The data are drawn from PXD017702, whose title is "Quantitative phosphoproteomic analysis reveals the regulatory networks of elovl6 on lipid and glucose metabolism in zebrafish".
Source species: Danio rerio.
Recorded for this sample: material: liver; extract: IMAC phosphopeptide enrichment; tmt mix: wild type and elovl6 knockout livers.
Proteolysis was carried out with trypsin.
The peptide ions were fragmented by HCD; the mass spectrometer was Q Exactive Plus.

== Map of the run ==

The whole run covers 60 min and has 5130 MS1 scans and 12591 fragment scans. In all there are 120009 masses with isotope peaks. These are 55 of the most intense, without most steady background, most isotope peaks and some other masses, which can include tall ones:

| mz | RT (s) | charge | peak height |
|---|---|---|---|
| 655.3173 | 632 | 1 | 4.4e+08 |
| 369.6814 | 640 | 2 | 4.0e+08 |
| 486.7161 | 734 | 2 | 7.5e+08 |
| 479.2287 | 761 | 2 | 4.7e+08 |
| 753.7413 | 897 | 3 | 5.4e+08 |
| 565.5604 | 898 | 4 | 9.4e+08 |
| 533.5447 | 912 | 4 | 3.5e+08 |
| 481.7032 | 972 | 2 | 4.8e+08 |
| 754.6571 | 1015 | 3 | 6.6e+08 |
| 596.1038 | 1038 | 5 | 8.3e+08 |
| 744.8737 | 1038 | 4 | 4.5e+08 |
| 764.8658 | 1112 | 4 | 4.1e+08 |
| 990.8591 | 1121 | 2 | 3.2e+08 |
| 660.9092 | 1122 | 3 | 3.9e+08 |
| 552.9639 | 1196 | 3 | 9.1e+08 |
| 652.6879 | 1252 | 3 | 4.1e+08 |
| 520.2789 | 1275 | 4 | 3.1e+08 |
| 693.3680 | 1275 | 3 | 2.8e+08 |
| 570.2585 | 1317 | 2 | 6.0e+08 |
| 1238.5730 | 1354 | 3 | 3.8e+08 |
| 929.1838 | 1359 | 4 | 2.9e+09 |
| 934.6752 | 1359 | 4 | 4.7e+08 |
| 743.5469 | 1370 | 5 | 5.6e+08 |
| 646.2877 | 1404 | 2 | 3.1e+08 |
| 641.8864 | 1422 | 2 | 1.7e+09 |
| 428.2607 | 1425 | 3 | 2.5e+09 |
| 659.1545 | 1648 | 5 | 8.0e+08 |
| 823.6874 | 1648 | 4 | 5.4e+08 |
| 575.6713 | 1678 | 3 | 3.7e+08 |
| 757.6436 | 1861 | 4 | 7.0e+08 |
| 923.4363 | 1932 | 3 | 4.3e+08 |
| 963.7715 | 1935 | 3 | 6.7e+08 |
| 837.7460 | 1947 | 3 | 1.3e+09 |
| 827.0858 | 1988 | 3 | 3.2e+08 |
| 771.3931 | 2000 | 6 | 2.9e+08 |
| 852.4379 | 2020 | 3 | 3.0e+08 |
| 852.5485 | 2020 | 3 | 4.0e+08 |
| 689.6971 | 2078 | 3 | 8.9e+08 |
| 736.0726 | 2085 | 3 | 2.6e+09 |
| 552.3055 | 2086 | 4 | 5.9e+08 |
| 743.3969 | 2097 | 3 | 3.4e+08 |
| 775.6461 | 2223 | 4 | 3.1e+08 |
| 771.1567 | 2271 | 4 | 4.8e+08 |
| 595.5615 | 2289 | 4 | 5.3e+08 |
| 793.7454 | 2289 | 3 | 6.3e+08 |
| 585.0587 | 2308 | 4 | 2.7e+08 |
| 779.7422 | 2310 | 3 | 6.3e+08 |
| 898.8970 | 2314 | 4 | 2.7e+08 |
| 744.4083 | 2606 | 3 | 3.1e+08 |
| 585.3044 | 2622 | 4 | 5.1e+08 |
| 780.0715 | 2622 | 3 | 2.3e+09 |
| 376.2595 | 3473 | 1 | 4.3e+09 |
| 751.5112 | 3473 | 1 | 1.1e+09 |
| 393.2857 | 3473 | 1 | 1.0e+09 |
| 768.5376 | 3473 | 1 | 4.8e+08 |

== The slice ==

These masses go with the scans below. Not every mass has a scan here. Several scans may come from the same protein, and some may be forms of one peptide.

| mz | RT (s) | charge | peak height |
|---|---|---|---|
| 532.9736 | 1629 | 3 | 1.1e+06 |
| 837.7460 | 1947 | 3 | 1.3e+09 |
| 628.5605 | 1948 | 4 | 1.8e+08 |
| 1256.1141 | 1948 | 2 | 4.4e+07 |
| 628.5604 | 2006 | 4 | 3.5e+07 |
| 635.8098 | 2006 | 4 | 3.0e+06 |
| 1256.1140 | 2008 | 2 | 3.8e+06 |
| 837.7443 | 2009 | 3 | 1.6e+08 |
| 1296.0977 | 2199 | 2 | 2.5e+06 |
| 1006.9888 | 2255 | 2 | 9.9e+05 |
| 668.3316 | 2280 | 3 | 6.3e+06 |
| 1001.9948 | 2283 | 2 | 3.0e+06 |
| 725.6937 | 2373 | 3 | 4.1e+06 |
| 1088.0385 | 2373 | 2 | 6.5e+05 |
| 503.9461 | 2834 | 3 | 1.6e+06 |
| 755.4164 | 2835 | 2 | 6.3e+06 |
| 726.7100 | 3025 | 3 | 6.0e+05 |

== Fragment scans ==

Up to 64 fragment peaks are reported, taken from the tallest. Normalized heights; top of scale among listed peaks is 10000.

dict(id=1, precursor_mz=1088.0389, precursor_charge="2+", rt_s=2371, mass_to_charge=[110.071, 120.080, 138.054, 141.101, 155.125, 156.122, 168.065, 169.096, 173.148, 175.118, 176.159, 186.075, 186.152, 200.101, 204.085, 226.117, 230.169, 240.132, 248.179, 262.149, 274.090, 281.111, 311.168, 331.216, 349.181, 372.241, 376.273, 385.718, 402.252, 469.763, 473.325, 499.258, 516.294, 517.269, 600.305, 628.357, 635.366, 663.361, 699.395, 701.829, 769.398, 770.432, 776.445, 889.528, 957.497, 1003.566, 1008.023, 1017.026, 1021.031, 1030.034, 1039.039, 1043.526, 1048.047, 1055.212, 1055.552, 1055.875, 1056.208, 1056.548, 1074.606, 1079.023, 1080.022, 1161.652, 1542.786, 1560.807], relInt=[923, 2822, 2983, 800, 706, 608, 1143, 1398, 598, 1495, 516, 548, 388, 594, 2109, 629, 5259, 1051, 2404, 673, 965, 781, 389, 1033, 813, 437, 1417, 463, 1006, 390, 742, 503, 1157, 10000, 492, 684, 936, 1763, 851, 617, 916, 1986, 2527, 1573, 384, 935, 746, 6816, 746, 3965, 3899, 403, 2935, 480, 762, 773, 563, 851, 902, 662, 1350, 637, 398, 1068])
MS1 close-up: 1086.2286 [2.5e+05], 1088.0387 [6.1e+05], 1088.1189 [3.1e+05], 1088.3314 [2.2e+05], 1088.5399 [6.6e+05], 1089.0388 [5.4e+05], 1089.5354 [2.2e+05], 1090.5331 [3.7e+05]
Sequence: [TMT6plex]-TANFLLNASGGTTT[Phospho]PASSR
How sure: fairly confident, 95%
From: ATP-citrate synthase isoform X1 (aclya, A0AC58ILN4)
Peaks accounted for:
| m/z | ion |
|---|---|
| 175.12 | y1+ +R |
| 262.15 | y2+ +S |
| 349.18 | y3+ +S |
| 517.27 | y5+ +PA |
| 331.22 | b1+ +[TMT6plex]-T |
| 402.25 | b2+ +A |
| 516.29 | b3+ +N |
| 663.36 | b4+ +F |
| 776.45 | b5+ +L |
| 889.53 | b6+ +L |
| 1003.57 | b7+ +N |
| 1074.61 | b8+ +A |
| 499.26 | y5-H2O+ |
| 600.31 | y6-H3PO4+ |
| 1560.81 | b14-H3PO4+ |
| 635.37 | a4+ |
| 1039.04 | prec-H3PO4++ |
| 1079.02 | prec-H2O++ |
| 120.08 | F immonium |
| 230.17 | tag ion |

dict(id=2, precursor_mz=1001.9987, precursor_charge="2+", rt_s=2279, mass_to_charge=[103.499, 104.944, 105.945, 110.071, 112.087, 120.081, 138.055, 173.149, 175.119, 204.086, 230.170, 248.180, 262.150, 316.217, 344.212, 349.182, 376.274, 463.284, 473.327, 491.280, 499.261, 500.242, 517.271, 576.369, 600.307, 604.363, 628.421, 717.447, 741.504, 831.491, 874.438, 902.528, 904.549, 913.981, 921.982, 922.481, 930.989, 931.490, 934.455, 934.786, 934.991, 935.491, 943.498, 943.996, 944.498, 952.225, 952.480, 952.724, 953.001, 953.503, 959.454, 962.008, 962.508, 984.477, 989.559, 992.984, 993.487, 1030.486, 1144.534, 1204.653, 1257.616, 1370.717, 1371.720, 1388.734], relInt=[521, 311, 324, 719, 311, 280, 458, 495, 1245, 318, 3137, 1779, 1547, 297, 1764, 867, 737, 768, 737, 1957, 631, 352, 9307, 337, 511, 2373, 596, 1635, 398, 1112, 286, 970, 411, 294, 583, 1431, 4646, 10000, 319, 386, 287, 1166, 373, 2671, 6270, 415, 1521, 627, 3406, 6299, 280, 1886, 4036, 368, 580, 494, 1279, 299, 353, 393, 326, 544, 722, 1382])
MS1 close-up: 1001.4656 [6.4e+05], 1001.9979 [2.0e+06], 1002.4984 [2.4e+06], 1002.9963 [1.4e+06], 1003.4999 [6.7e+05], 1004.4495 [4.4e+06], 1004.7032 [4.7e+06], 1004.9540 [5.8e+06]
Relative to scan 1, this peptide measures about 172.08 Da lighter. The peaks in common include scan 1's y1+, y2+, y3+ and y5+. Moved by the same mass: that scan's b3+ to 344.21 (b1+ here), b4+ to 491.28 (b2+ here), b5+ to 604.36 (b3+ here), b6+ to 717.45 (b4+ here), b7+ to 831.49 (b5+ here).
Sequence: [TMT6plex]-NFLLNASGGTTT[Phospho]PASSR
How sure: confident, 98%
From: ATP-citrate synthase isoform X1 (aclya, A0AC58ILN4)
Peaks accounted for:
| m/z | ion |
|---|---|
| 175.12 | y1+ +R |
| 262.15 | y2+ +S |
| 349.18 | y3+ +S |
| 517.27 | y5+ +PA |
| 344.21 | b1+ +[TMT6plex]-N |
| 491.28 | b2+ +F |
| 604.36 | b3+ +L |
| 717.45 | b4+ +L |
| 831.49 | b5+ +N |
| 902.53 | b6+ +A |
| 989.56 | b7+ +S |
| 1204.65 | b10+ +GGT |
| 499.26 | y5-H2O+ |
| 500.24 | y5-NH3+ |
| 600.31 | y6-H3PO4+ |
| 1388.73 | b12-H3PO4+ |
| 316.22 | a1+ |
| 463.28 | a2+ |
| 576.37 | a3+ |
| 953.00 | prec-H3PO4++ |
| 992.98 | prec-H2O++ |
| 993.49 | prec-NH3++ |
| 112.09 | R-NH3 immonium |
| 120.08 | F immonium |
| 230.17 | tag ion |
| 953.50 | prec-H3PO4++ M+1 |

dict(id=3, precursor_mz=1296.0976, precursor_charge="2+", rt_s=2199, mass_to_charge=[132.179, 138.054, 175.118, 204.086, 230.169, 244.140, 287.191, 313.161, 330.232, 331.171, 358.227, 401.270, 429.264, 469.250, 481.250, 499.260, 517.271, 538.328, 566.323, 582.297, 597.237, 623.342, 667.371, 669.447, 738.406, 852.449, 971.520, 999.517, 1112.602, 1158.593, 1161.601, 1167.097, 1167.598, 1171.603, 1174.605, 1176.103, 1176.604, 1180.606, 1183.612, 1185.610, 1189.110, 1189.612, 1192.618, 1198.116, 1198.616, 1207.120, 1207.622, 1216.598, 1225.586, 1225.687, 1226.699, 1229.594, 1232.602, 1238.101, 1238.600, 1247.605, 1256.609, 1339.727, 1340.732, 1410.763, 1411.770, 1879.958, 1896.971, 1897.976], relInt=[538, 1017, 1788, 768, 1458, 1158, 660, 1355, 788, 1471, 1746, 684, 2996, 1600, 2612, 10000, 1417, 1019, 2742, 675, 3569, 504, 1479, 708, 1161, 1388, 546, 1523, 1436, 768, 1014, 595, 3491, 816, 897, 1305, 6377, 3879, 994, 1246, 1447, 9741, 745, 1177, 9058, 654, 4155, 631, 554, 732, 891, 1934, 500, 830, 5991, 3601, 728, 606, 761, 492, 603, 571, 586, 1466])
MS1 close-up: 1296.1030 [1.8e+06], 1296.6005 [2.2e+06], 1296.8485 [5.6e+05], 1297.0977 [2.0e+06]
Sequence: [TMT6plex]-GAAHTANFLLNASGGTTT[Phospho]PASS[Phospho]R
How sure: leaning, 80%
Competing matches: [TMT6plex]-GAAHTANFLLNASGGTTT[Phospho]PAS[Phospho]SR - doubtful, 10%
The peaks do not settle the modification site.
From: ATP-citrate synthase isoform X1 (aclya, A0AC58ILN4)
Peaks accounted for (first sequence):
| m/z | ion |
|---|---|
| 175.12 | y1+ +R |
| 597.24 | y5+ |
| 287.19 | b1+ +[TMT6plex]-G |
| 358.23 | b2+ +A |
| 429.26 | b3+ +A |
| 566.32 | b4+ +H |
| 667.37 | b5+ +T |
| 738.41 | b6+ +A |
| 852.45 | b7+ +N |
| 999.52 | b8+ +F |
| 1112.60 | b9+ +L |
| 1225.69 | b10+ +L |
| 1339.73 | b11+ +N |
| 1410.76 | b12+ +A |
| 244.14 | y2-H3PO4+ |
| 331.17 | y3-H3PO4+ |
| 499.26 | y5-H3PO4+ |
| 1896.97 | b18-H3PO4+ |
| 330.23 | a2+ |
| 401.27 | a3+ |
| 538.33 | a4+ |
| 971.52 | a8+ |
| 230.17 | tag ion |
| 1226.70 | b10+ M+1 |
| 1340.73 | b11+ M+1 |
| 1411.77 | b12+ M+1 |

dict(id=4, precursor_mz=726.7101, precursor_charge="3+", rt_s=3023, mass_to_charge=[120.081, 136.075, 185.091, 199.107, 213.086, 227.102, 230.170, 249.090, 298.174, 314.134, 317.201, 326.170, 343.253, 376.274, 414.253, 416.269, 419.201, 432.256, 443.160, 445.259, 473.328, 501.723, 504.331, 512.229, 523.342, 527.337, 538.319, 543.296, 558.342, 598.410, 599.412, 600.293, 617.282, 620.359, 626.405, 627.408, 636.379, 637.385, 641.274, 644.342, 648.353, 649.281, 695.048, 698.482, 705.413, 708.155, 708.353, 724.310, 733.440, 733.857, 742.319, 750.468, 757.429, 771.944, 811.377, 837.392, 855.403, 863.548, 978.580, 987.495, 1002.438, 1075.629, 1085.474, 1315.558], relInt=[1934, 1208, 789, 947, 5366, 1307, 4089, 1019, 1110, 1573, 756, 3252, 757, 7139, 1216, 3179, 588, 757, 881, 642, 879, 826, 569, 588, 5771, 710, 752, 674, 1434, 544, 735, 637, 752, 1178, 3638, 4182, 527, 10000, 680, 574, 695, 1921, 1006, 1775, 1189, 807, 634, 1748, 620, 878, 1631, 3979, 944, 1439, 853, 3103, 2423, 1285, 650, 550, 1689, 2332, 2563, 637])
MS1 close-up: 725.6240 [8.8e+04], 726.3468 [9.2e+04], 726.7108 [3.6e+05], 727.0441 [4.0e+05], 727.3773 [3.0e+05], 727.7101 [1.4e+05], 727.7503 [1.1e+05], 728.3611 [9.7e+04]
Sequence: [TMT6plex]-TT[Phospho]ETLM[Oxidation]TPDLLNFK[TMT6plex]
How sure: tentative, 60%
Competing matches: [TMT6plex]-T[Phospho]TETLM[Oxidation]TPDLLNFK[TMT6plex] - doubtful, 35%
The peaks do not settle the modification site.
From: Myosin phosphatase Rho-interacting protein isoform X1 (si:ch73-103b11.2, A0A8M2B9V7)
Peaks accounted for (first sequence):
| m/z | ion |
|---|---|
| 376.27 | y1+ +K[TMT6plex] |
| 523.34 | y2+ +F |
| 637.39 | y3+ +N |
| 750.47 | y4+ +L |
| 863.55 | y5+ +L |
| 978.58 | y6+ +D |
| 1075.63 | y7+ +P |
| 538.32 | y7++ |
| 512.23 | b2+ +[TMT6plex]-TT[Phospho] |
| 641.27 | b3+ +E |
| 742.32 | b4+ +T |
| 855.40 | b5+ +L |
| 1002.44 | b6+ +M[Oxidation] |
| 1315.56 | b9+ +TPD |
| 620.36 | y3-NH3+ |
| 733.44 | y4-NH3+ |
| 414.25 | b2-H3PO4+ |
| 543.30 | b3-H3PO4+ |
| 644.34 | b4-H3PO4+ |
| 724.31 | b4-H2O+ |
| 757.43 | b5-H3PO4+ |
| 837.39 | b5-H2O+ |
| 1085.47 | b7-H2O+ |
| 185.09 | internal-PD-CO |
| 199.11 | internal-TP |
| 213.09 | internal-PD |
| 249.09 | internal-M[Oxidation]T |
| 314.13 | internal-TPD |
| 326.17 | internal-PDL |
| 120.08 | F immonium |
| 230.17 | tag ion |

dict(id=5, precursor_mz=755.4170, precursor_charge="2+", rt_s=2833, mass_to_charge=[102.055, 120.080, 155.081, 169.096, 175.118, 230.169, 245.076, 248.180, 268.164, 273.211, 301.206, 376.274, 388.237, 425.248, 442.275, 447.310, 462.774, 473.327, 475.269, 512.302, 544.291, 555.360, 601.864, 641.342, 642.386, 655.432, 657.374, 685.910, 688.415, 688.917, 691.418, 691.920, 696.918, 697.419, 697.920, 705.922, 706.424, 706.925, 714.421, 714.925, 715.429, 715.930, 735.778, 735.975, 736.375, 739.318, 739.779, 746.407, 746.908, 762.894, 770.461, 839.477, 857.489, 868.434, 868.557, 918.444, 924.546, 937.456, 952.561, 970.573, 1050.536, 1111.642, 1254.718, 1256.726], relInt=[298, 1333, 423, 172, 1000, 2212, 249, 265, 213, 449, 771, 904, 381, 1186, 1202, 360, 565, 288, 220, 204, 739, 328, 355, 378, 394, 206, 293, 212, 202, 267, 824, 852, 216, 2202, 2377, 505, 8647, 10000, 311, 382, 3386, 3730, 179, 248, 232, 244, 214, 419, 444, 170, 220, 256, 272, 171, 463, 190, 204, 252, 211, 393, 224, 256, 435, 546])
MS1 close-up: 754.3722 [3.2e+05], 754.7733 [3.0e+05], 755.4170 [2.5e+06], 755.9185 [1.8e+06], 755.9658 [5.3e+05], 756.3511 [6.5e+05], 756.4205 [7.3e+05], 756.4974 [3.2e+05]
Sequence: [TMT6plex]-ASSS[Phospho]LLSLPGLR
How sure: fairly confident, 95%
From: TBC1 domain family member 10B isoform 1 (tbc1d10b, A0AB13A9A4)
Peaks accounted for:
| m/z | ion |
|---|---|
| 175.12 | y1+ +R |
| 442.28 | y4+ +PGL |
| 555.36 | y5+ +L |
| 642.39 | y6+ +S |
| 868.56 | y8+ +LL |
| 301.21 | b1+ +[TMT6plex]-A |
| 388.24 | b2+ +S |
| 475.27 | b3+ +S |
| 868.43 | b6+ +S[Phospho]LL |
| 425.25 | y4-NH3+ |
| 1111.64 | y11-H3PO4+ |
| 544.29 | b4-H3PO4+ |
| 657.37 | b5-H3PO4+ |
| 770.46 | b6-H3PO4+ |
| 857.49 | b7-H3PO4+ |
| 937.46 | b7-H2O+ |
| 970.57 | b8-H3PO4+ |
| 1050.54 | b8-H2O+ |
| 273.21 | a1+ |
| 706.42 | prec-H3PO4++ |
| 746.41 | prec-H2O++ |
| 268.16 | internal-LPG |
| 230.17 | tag ion |
| 706.93 | prec-H3PO4++ M+1 |
| 746.91 | prec-H2O++ M+1 |

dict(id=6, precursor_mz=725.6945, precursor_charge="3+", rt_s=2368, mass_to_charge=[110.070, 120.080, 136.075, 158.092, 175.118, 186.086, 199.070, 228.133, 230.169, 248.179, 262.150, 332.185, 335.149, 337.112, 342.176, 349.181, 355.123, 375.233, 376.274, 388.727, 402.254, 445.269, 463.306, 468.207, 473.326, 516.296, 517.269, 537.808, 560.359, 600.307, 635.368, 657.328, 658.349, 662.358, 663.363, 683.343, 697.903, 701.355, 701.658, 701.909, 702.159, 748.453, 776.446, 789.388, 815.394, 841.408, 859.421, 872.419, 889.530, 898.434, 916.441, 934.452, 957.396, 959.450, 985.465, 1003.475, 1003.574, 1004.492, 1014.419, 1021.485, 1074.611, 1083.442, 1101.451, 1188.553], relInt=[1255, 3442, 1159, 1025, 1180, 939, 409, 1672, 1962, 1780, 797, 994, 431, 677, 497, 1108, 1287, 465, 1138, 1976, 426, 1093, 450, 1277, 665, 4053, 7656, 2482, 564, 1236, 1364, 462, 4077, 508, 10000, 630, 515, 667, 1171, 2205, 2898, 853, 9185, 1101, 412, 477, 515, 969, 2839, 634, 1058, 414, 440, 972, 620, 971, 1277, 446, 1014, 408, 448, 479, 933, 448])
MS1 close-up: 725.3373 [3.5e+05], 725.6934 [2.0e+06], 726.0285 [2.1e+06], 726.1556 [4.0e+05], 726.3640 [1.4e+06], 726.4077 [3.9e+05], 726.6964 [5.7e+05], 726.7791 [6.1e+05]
The same neutral mass as scan 1, in a different charge state and at about the same time. Shared peaks include scan 1's b5+, b6+, b7+, b8+, y1+, y2+, y3+ and y5+.
Sequence: [TMT6plex]-TANFLLNASGGTTT[Phospho]PASSR
How sure: fairly confident, 95%
From: ATP-citrate synthase isoform X1 (aclya, A0AC58ILN4)
Peaks accounted for:
| m/z | ion |
|---|---|
| 175.12 | y1+ +R |
| 262.15 | y2+ +S |
| 349.18 | y3+ +S |
| 517.27 | y5+ +PA |
| 957.40 | y9+ |
| 1014.42 | y10+ +G |
| 1101.45 | y11+ +S |
| 402.25 | b2+ +[TMT6plex]-TA |
| 516.30 | b3+ +N |
| 663.36 | b4+ +F |
| 776.45 | b5+ +L |
| 889.53 | b6+ +L |
| 1003.57 | b7+ +N |
| 1074.61 | b8+ +A |
| 158.09 | y1-NH3+ |
| 600.31 | y6-H3PO4+ |
| 701.36 | y7-H3PO4+ |
| 859.42 | y9-H3PO4+ |
| 916.44 | y10-H3PO4+ |
| 1003.48 | y11-H3PO4+ |
| 1083.44 | y11-H2O+ |
| 1188.55 | y13-H3PO4+ |
| 635.37 | a4+ |
| 748.45 | a5+ |
| 186.09 | internal-AN |
| 228.13 | internal-LN |
| 120.08 | F immonium |
| 230.17 | tag ion |

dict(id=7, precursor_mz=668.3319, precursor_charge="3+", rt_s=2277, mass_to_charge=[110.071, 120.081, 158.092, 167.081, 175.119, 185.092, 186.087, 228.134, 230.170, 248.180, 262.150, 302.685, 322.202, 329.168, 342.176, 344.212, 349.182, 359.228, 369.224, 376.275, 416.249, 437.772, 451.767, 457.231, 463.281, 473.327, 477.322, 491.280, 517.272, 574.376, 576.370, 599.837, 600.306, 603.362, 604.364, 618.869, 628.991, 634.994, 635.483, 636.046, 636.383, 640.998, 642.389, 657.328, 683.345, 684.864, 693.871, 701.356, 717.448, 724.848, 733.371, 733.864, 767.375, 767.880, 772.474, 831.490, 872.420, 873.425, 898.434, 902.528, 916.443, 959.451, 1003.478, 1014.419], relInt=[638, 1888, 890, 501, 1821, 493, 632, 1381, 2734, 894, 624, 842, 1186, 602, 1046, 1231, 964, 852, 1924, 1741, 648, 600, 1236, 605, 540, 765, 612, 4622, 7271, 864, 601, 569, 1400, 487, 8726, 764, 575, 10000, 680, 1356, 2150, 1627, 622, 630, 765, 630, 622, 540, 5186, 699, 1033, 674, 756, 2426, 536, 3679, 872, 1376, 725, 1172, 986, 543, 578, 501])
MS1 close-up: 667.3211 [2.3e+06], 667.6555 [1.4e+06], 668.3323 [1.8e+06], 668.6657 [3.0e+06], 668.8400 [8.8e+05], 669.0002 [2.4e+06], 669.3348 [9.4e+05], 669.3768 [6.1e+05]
The same neutral mass as scan 2, at another charge and at about the same time. Shared peaks include that scan's b3+, b4+, b5+, b6+, y1+, y2+, y3+ and y5+.
Sequence: [TMT6plex]-NFLLNASGGTTT[Phospho]PASSR
How sure: fairly confident, 95%
From: ATP-citrate synthase isoform X1 (aclya, A0AC58ILN4)
Peaks accounted for:
| m/z | ion |
|---|---|
| 175.12 | y1+ +R |
| 262.15 | y2+ +S |
| 349.18 | y3+ +S |
| 517.27 | y5+ +PA |
| 1014.42 | y10+ |
| 344.21 | b1+ +[TMT6plex]-N |
| 491.28 | b2+ +F |
| 604.36 | b3+ +L |
| 717.45 | b4+ +L |
| 831.49 | b5+ +N |
| 902.53 | b6+ +A |
| 158.09 | y1-NH3+ |
| 600.31 | y6-H3PO4+ |
| 701.36 | y7-H3PO4+ |
| 916.44 | y10-H3PO4+ |
| 1003.48 | y11-H3PO4+ |
| 463.28 | a2+ |
| 576.37 | a3+ |
| 186.09 | internal-NA |
| 228.13 | internal-LN |
| 120.08 | F immonium |
| 230.17 | tag ion |

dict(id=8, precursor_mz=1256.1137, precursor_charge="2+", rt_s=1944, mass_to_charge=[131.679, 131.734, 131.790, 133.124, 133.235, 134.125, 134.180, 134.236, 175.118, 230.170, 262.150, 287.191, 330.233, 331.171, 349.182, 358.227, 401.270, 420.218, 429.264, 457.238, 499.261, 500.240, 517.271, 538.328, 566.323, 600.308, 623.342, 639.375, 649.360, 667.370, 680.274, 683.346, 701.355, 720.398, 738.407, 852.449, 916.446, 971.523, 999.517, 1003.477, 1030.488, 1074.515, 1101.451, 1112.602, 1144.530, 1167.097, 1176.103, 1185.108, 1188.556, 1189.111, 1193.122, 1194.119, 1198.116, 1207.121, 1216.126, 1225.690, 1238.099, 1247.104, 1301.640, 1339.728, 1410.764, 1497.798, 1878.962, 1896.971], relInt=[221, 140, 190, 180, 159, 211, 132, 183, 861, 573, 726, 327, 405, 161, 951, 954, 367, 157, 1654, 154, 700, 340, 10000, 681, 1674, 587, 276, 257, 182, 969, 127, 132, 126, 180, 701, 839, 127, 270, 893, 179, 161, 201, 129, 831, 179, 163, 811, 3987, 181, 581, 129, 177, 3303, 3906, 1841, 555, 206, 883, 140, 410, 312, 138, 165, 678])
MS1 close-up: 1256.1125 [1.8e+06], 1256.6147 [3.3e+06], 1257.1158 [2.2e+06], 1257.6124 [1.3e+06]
Relative to scan 1, the neutral mass is about 336.15 Da heavier. The peaks in common include scan 1's y1+, y2+, y3+ and y5+. Shifted by that mass: that scan's b1+ to 667.37 (b5+ here), b2+ to 738.41 (b6+ here), b3+ to 852.45 (b7+ here), b4+ to 999.52 (b8+ here), b5+ to 1112.60 (b9+ here).
Sequence: [TMT6plex]-GAAHTANFLLNASGGTTT[Phospho]PASSR
How sure: confident, 99%
From: ATP-citrate synthase isoform X1 (aclya, A0AC58ILN4)
Peaks accounted for:
| m/z | ion |
|---|---|
| 175.12 | y1+ +R |
| 262.15 | y2+ +S |
| 349.18 | y3+ +S |
| 420.22 | y4+ +A |
| 517.27 | y5+ +P |
| 1101.45 | y11+ |
| 287.19 | b1+ +[TMT6plex]-G |
| 358.23 | b2+ +A |
| 429.26 | b3+ +A |
| 566.32 | b4+ +H |
| 667.37 | b5+ +T |
| 738.41 | b6+ +A |
| 852.45 | b7+ +N |
| 999.52 | b8+ +F |
| 1112.60 | b9+ +L |
| 1225.69 | b10+ +L |
| 1339.73 | b11+ +N |
| 1410.76 | b12+ +A |
| 1497.80 | b13+ +S |
| 331.17 | y3-H2O+ |
| 499.26 | y5-H2O+ |
| 500.24 | y5-NH3+ |
| 600.31 | y6-H3PO4+ |
| 680.27 | y6-H2O+ |
| 701.36 | y7-H3PO4+ |
| 916.45 | y10-H3PO4+ |
| 1003.48 | y11-H3PO4+ |
| 1074.52 | y12-H3PO4+ |
| 1188.56 | y13-H3PO4+ |
| 1301.64 | y14-H3PO4+ |
| 649.36 | b5-H2O+ |
| 720.40 | b6-H2O+ |
| 1896.97 | b18-H3PO4+ |
| 330.23 | a2+ |
| 401.27 | a3+ |
| 538.33 | a4+ |
| 639.38 | a5+ |
| 971.52 | a8+ |
| 1207.12 | prec-H3PO4++ |
| 1247.10 | prec-H2O++ |
| 230.17 | tag ion |

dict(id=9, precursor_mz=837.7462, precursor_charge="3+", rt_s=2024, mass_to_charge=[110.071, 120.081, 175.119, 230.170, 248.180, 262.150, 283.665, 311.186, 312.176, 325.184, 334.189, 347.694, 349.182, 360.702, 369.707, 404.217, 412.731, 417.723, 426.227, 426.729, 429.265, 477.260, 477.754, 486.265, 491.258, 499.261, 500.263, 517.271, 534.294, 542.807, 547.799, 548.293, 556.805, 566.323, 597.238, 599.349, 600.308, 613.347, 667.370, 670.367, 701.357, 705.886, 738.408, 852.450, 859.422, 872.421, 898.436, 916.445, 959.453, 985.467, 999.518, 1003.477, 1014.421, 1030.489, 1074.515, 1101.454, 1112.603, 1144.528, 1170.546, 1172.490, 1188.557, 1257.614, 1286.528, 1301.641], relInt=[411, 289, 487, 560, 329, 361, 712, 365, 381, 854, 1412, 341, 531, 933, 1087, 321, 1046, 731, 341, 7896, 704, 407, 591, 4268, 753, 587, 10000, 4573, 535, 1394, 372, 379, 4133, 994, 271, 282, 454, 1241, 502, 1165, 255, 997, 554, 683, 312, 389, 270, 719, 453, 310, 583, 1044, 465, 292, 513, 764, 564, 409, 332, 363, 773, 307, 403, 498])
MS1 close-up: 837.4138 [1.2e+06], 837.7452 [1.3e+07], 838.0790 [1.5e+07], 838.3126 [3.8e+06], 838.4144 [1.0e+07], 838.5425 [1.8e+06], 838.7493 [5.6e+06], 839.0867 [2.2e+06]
The same neutral mass as scan 8, at another charge. The peaks in common include scan 8's b7+, b8+, b9+, y1+, y2+, y3+, y5+ and y11+.
Sequence: [TMT6plex]-GAAHTANFLLNASGGTTT[Phospho]PASSR
How sure: fairly confident, 95%
From: ATP-citrate synthase isoform X1 (aclya, A0AC58ILN4)
Peaks accounted for:
| m/z | ion |
|---|---|
| 175.12 | y1+ +R |
| 262.15 | y2+ +S |
| 349.18 | y3+ +S |
| 517.27 | y5+ +PA |
| 1014.42 | y10+ |
| 1101.45 | y11+ +S |
| 1172.49 | y12+ +A |
| 1286.53 | y13+ +N |
| 429.27 | b3+ +[TMT6plex]-GAA |
| 566.32 | b4+ +H |
| 283.67 | b4++ |
| 667.37 | b5+ +T |
| 334.19 | b5++ |
| 738.41 | b6+ +A |
| 369.71 | b6++ |
| 852.45 | b7+ +N |
| 426.73 | b7++ |
| 999.52 | b8+ +F |
| 500.26 | b8++ |
| 1112.60 | b9+ +L |
| 556.81 | b9++ |
| 613.35 | b10++ +L |
| 670.37 | b11++ +N |
| 705.89 | b12++ +A |
| 499.26 | y5-H2O+ |
| 600.31 | y6-H3PO4+ |
| 701.36 | y7-H3PO4+ |
| 859.42 | y9-H3PO4+ |
| 916.45 | y10-H3PO4+ |
| 1003.48 | y11-H3PO4+ |
| 1074.52 | y12-H3PO4+ |
| 1188.56 | y13-H3PO4+ |
| 1301.64 | y14-H3PO4+ |
| 325.18 | b5-H2O++ |
| 360.70 | b6-H2O++ |
| 417.72 | b7-H2O++ |
| 491.26 | b8-H2O++ |
| 547.80 | b9-H2O++ |
| 548.29 | b9-NH3++ |
| 110.07 | H immonium |
| 120.08 | F immonium |
| 230.17 | tag ion |

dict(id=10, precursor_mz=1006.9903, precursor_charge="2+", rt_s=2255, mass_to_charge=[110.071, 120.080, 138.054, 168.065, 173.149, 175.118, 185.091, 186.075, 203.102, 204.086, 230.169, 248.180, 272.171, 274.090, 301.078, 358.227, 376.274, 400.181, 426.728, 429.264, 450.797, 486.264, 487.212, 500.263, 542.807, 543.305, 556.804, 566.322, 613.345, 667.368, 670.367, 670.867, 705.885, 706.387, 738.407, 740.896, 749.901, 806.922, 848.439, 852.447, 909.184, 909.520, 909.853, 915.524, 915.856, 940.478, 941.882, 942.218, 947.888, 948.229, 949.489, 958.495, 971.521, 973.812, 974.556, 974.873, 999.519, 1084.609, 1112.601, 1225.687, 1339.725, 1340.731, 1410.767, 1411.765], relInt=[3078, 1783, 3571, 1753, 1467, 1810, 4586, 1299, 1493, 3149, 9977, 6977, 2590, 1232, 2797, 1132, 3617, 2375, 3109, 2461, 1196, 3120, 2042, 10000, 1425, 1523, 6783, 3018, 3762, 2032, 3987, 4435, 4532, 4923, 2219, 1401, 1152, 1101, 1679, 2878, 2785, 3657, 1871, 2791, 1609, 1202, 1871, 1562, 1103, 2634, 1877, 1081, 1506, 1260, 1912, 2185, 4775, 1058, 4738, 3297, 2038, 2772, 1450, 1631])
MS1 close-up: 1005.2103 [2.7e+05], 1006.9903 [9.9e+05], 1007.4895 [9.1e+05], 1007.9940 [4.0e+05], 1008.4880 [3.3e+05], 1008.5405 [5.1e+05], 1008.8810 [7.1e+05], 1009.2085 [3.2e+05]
Compared with scan 8, the neutral mass is about 498.25 Da lighter. Recurring here: that scan's b5+, b6+, b7+, b8+, b9+, b10+, b11+ and b12+.
Sequence: [TMT6plex]-GAAHTANFLLNASGGTT[Phospho]T
How sure: leaning, 65%
Competing matches: [TMT6plex]-GAAHTANFLLNAS[Phospho]GGTTT - doubtful, 20%; [TMT6plex]-GAAHTANFLLNASGGT[Phospho]TT - doubtful, 10%
The peaks do not settle the modification site.
From: ATP-citrate synthase isoform X1 (aclya, A0AC58ILN4)
Peaks accounted for (first sequence):
| m/z | ion |
|---|---|
| 301.08 | y2+ +T[Phospho]T |
| 358.23 | b2+ +[TMT6plex]-GA |
| 429.26 | b3+ +A |
| 566.32 | b4+ +H |
| 667.37 | b5+ +T |
| 738.41 | b6+ +A |
| 852.45 | b7+ +N |
| 999.52 | b8+ +F |
| 1112.60 | b9+ +L |
| 556.80 | b9++ |
| 1225.69 | b10+ +L |
| 613.35 | b10++ |
| 1339.73 | b11+ +N |
| 670.37 | b11++ |
| 1410.77 | b12+ +A |
| 705.89 | b12++ |
| 203.10 | y2-H3PO4+ |
| 848.44 | b16-NH3++ |
| 971.52 | a8+ |
| 1084.61 | a9+ |
| 110.07 | H immonium |
| 120.08 | F immonium |
| 230.17 | tag ion |
| 670.87 | b11++ M+1 |
| 706.39 | b12++ M+1 |
| 1340.73 | b11+ M+1 |
| 1411.77 | b12+ M+1 |

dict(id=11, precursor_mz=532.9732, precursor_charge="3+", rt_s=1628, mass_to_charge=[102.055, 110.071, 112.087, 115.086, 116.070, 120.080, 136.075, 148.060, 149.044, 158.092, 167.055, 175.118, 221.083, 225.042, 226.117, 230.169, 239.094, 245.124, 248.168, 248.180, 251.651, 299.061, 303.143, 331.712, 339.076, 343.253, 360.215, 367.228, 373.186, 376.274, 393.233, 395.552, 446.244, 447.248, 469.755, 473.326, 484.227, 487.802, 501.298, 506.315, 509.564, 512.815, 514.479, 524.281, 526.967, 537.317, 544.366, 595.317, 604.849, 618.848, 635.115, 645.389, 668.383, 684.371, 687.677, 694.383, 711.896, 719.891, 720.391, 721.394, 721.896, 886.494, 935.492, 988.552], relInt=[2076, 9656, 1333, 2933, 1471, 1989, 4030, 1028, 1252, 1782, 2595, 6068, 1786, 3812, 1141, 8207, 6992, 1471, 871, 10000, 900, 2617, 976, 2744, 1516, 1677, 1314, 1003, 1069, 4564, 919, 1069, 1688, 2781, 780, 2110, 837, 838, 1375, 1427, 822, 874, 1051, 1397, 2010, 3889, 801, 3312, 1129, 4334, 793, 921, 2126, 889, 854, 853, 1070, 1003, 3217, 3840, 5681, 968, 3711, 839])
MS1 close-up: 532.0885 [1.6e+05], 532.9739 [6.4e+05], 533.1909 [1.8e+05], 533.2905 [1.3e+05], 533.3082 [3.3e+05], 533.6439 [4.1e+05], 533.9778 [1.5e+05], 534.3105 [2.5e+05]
Sequence: [TMT6plex]-LYRPGSVAYVSR
How sure: confident, 99%
From: ATP-citrate synthase isoform X1 (aclya, A0AC58ILN4)
Peaks accounted for:
| m/z | ion |
|---|---|
| 175.12 | y1+ +R |
| 524.28 | y4+ +YVS |
| 595.32 | y5+ +A |
| 694.38 | y6+ +V |
| 935.49 | y9+ +PGS |
| 343.25 | b1+ +[TMT6plex]-L |
| 506.32 | b2+ +Y |
| 331.71 | b3++ +R |
| 537.32 | b8++ |
| 618.85 | b9++ +Y |
| 668.38 | b10++ +V |
| 711.90 | b11++ +S |
| 158.09 | y1-NH3+ |
| 245.12 | y2-NH3+ |
| 645.39 | b3-NH3+ |
| 886.49 | b6-NH3+ |
| 526.97 | prec-H2O+++ |
| 112.09 | R-NH3 immonium |
| 136.08 | Y immonium |
| 230.17 | tag ion |

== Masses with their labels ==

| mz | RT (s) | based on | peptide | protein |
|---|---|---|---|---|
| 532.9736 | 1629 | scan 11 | [TMT6plex]-LYRPGSVAYVSR | aclya |
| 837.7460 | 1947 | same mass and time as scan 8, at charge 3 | [TMT6plex]-GAAHTANFLLNASGGTTT[Phospho]PASSR | aclya |
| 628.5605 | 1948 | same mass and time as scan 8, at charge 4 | [TMT6plex]-GAAHTANFLLNASGGTTT[Phospho]PASSR | aclya |
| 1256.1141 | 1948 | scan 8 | [TMT6plex]-GAAHTANFLLNASGGTTT[Phospho]PASSR | aclya |
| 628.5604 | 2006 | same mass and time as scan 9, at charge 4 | [TMT6plex]-GAAHTANFLLNASGGTTT[Phospho]PASSR | aclya |
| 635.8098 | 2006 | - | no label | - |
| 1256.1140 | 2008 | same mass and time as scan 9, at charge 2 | [TMT6plex]-GAAHTANFLLNASGGTTT[Phospho]PASSR | aclya |
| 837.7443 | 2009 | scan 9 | [TMT6plex]-GAAHTANFLLNASGGTTT[Phospho]PASSR | aclya |
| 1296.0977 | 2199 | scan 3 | [TMT6plex]-GAAHTANFLLNASGGTTT[Phospho]PASS[Phospho]R (site uncertain) | aclya |
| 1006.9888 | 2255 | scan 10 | [TMT6plex]-GAAHTANFLLNASGGTT[Phospho]T (site uncertain) | aclya |
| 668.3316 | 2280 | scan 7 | [TMT6plex]-NFLLNASGGTTT[Phospho]PASSR | aclya |
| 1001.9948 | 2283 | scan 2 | [TMT6plex]-NFLLNASGGTTT[Phospho]PASSR | aclya |
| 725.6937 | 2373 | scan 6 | [TMT6plex]-TANFLLNASGGTTT[Phospho]PASSR | aclya |
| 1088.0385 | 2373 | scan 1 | [TMT6plex]-TANFLLNASGGTTT[Phospho]PASSR | aclya |
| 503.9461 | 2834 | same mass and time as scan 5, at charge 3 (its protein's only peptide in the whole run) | [TMT6plex]-ASSS[Phospho]LLSLPGLR | tbc1d10b (rests on one peptide) |
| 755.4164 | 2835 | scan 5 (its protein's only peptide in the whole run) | [TMT6plex]-ASSS[Phospho]LLSLPGLR | tbc1d10b (rests on one peptide) |
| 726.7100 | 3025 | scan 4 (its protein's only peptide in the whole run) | [TMT6plex]-TT[Phospho]ETLM[Oxidation]TPDLLNFK[TMT6plex] (site uncertain) | si:ch73-103b11.2 (rests on one peptide) |

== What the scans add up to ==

- Scans 1, 2, 3, 6, 7, 8, 9, 10 and 11: 5 peptides of ATP-citrate synthase isoform X1 (aclya, A0AC58ILN4). These scans cover residues 430-452 and 642-653 of its 1092 residues.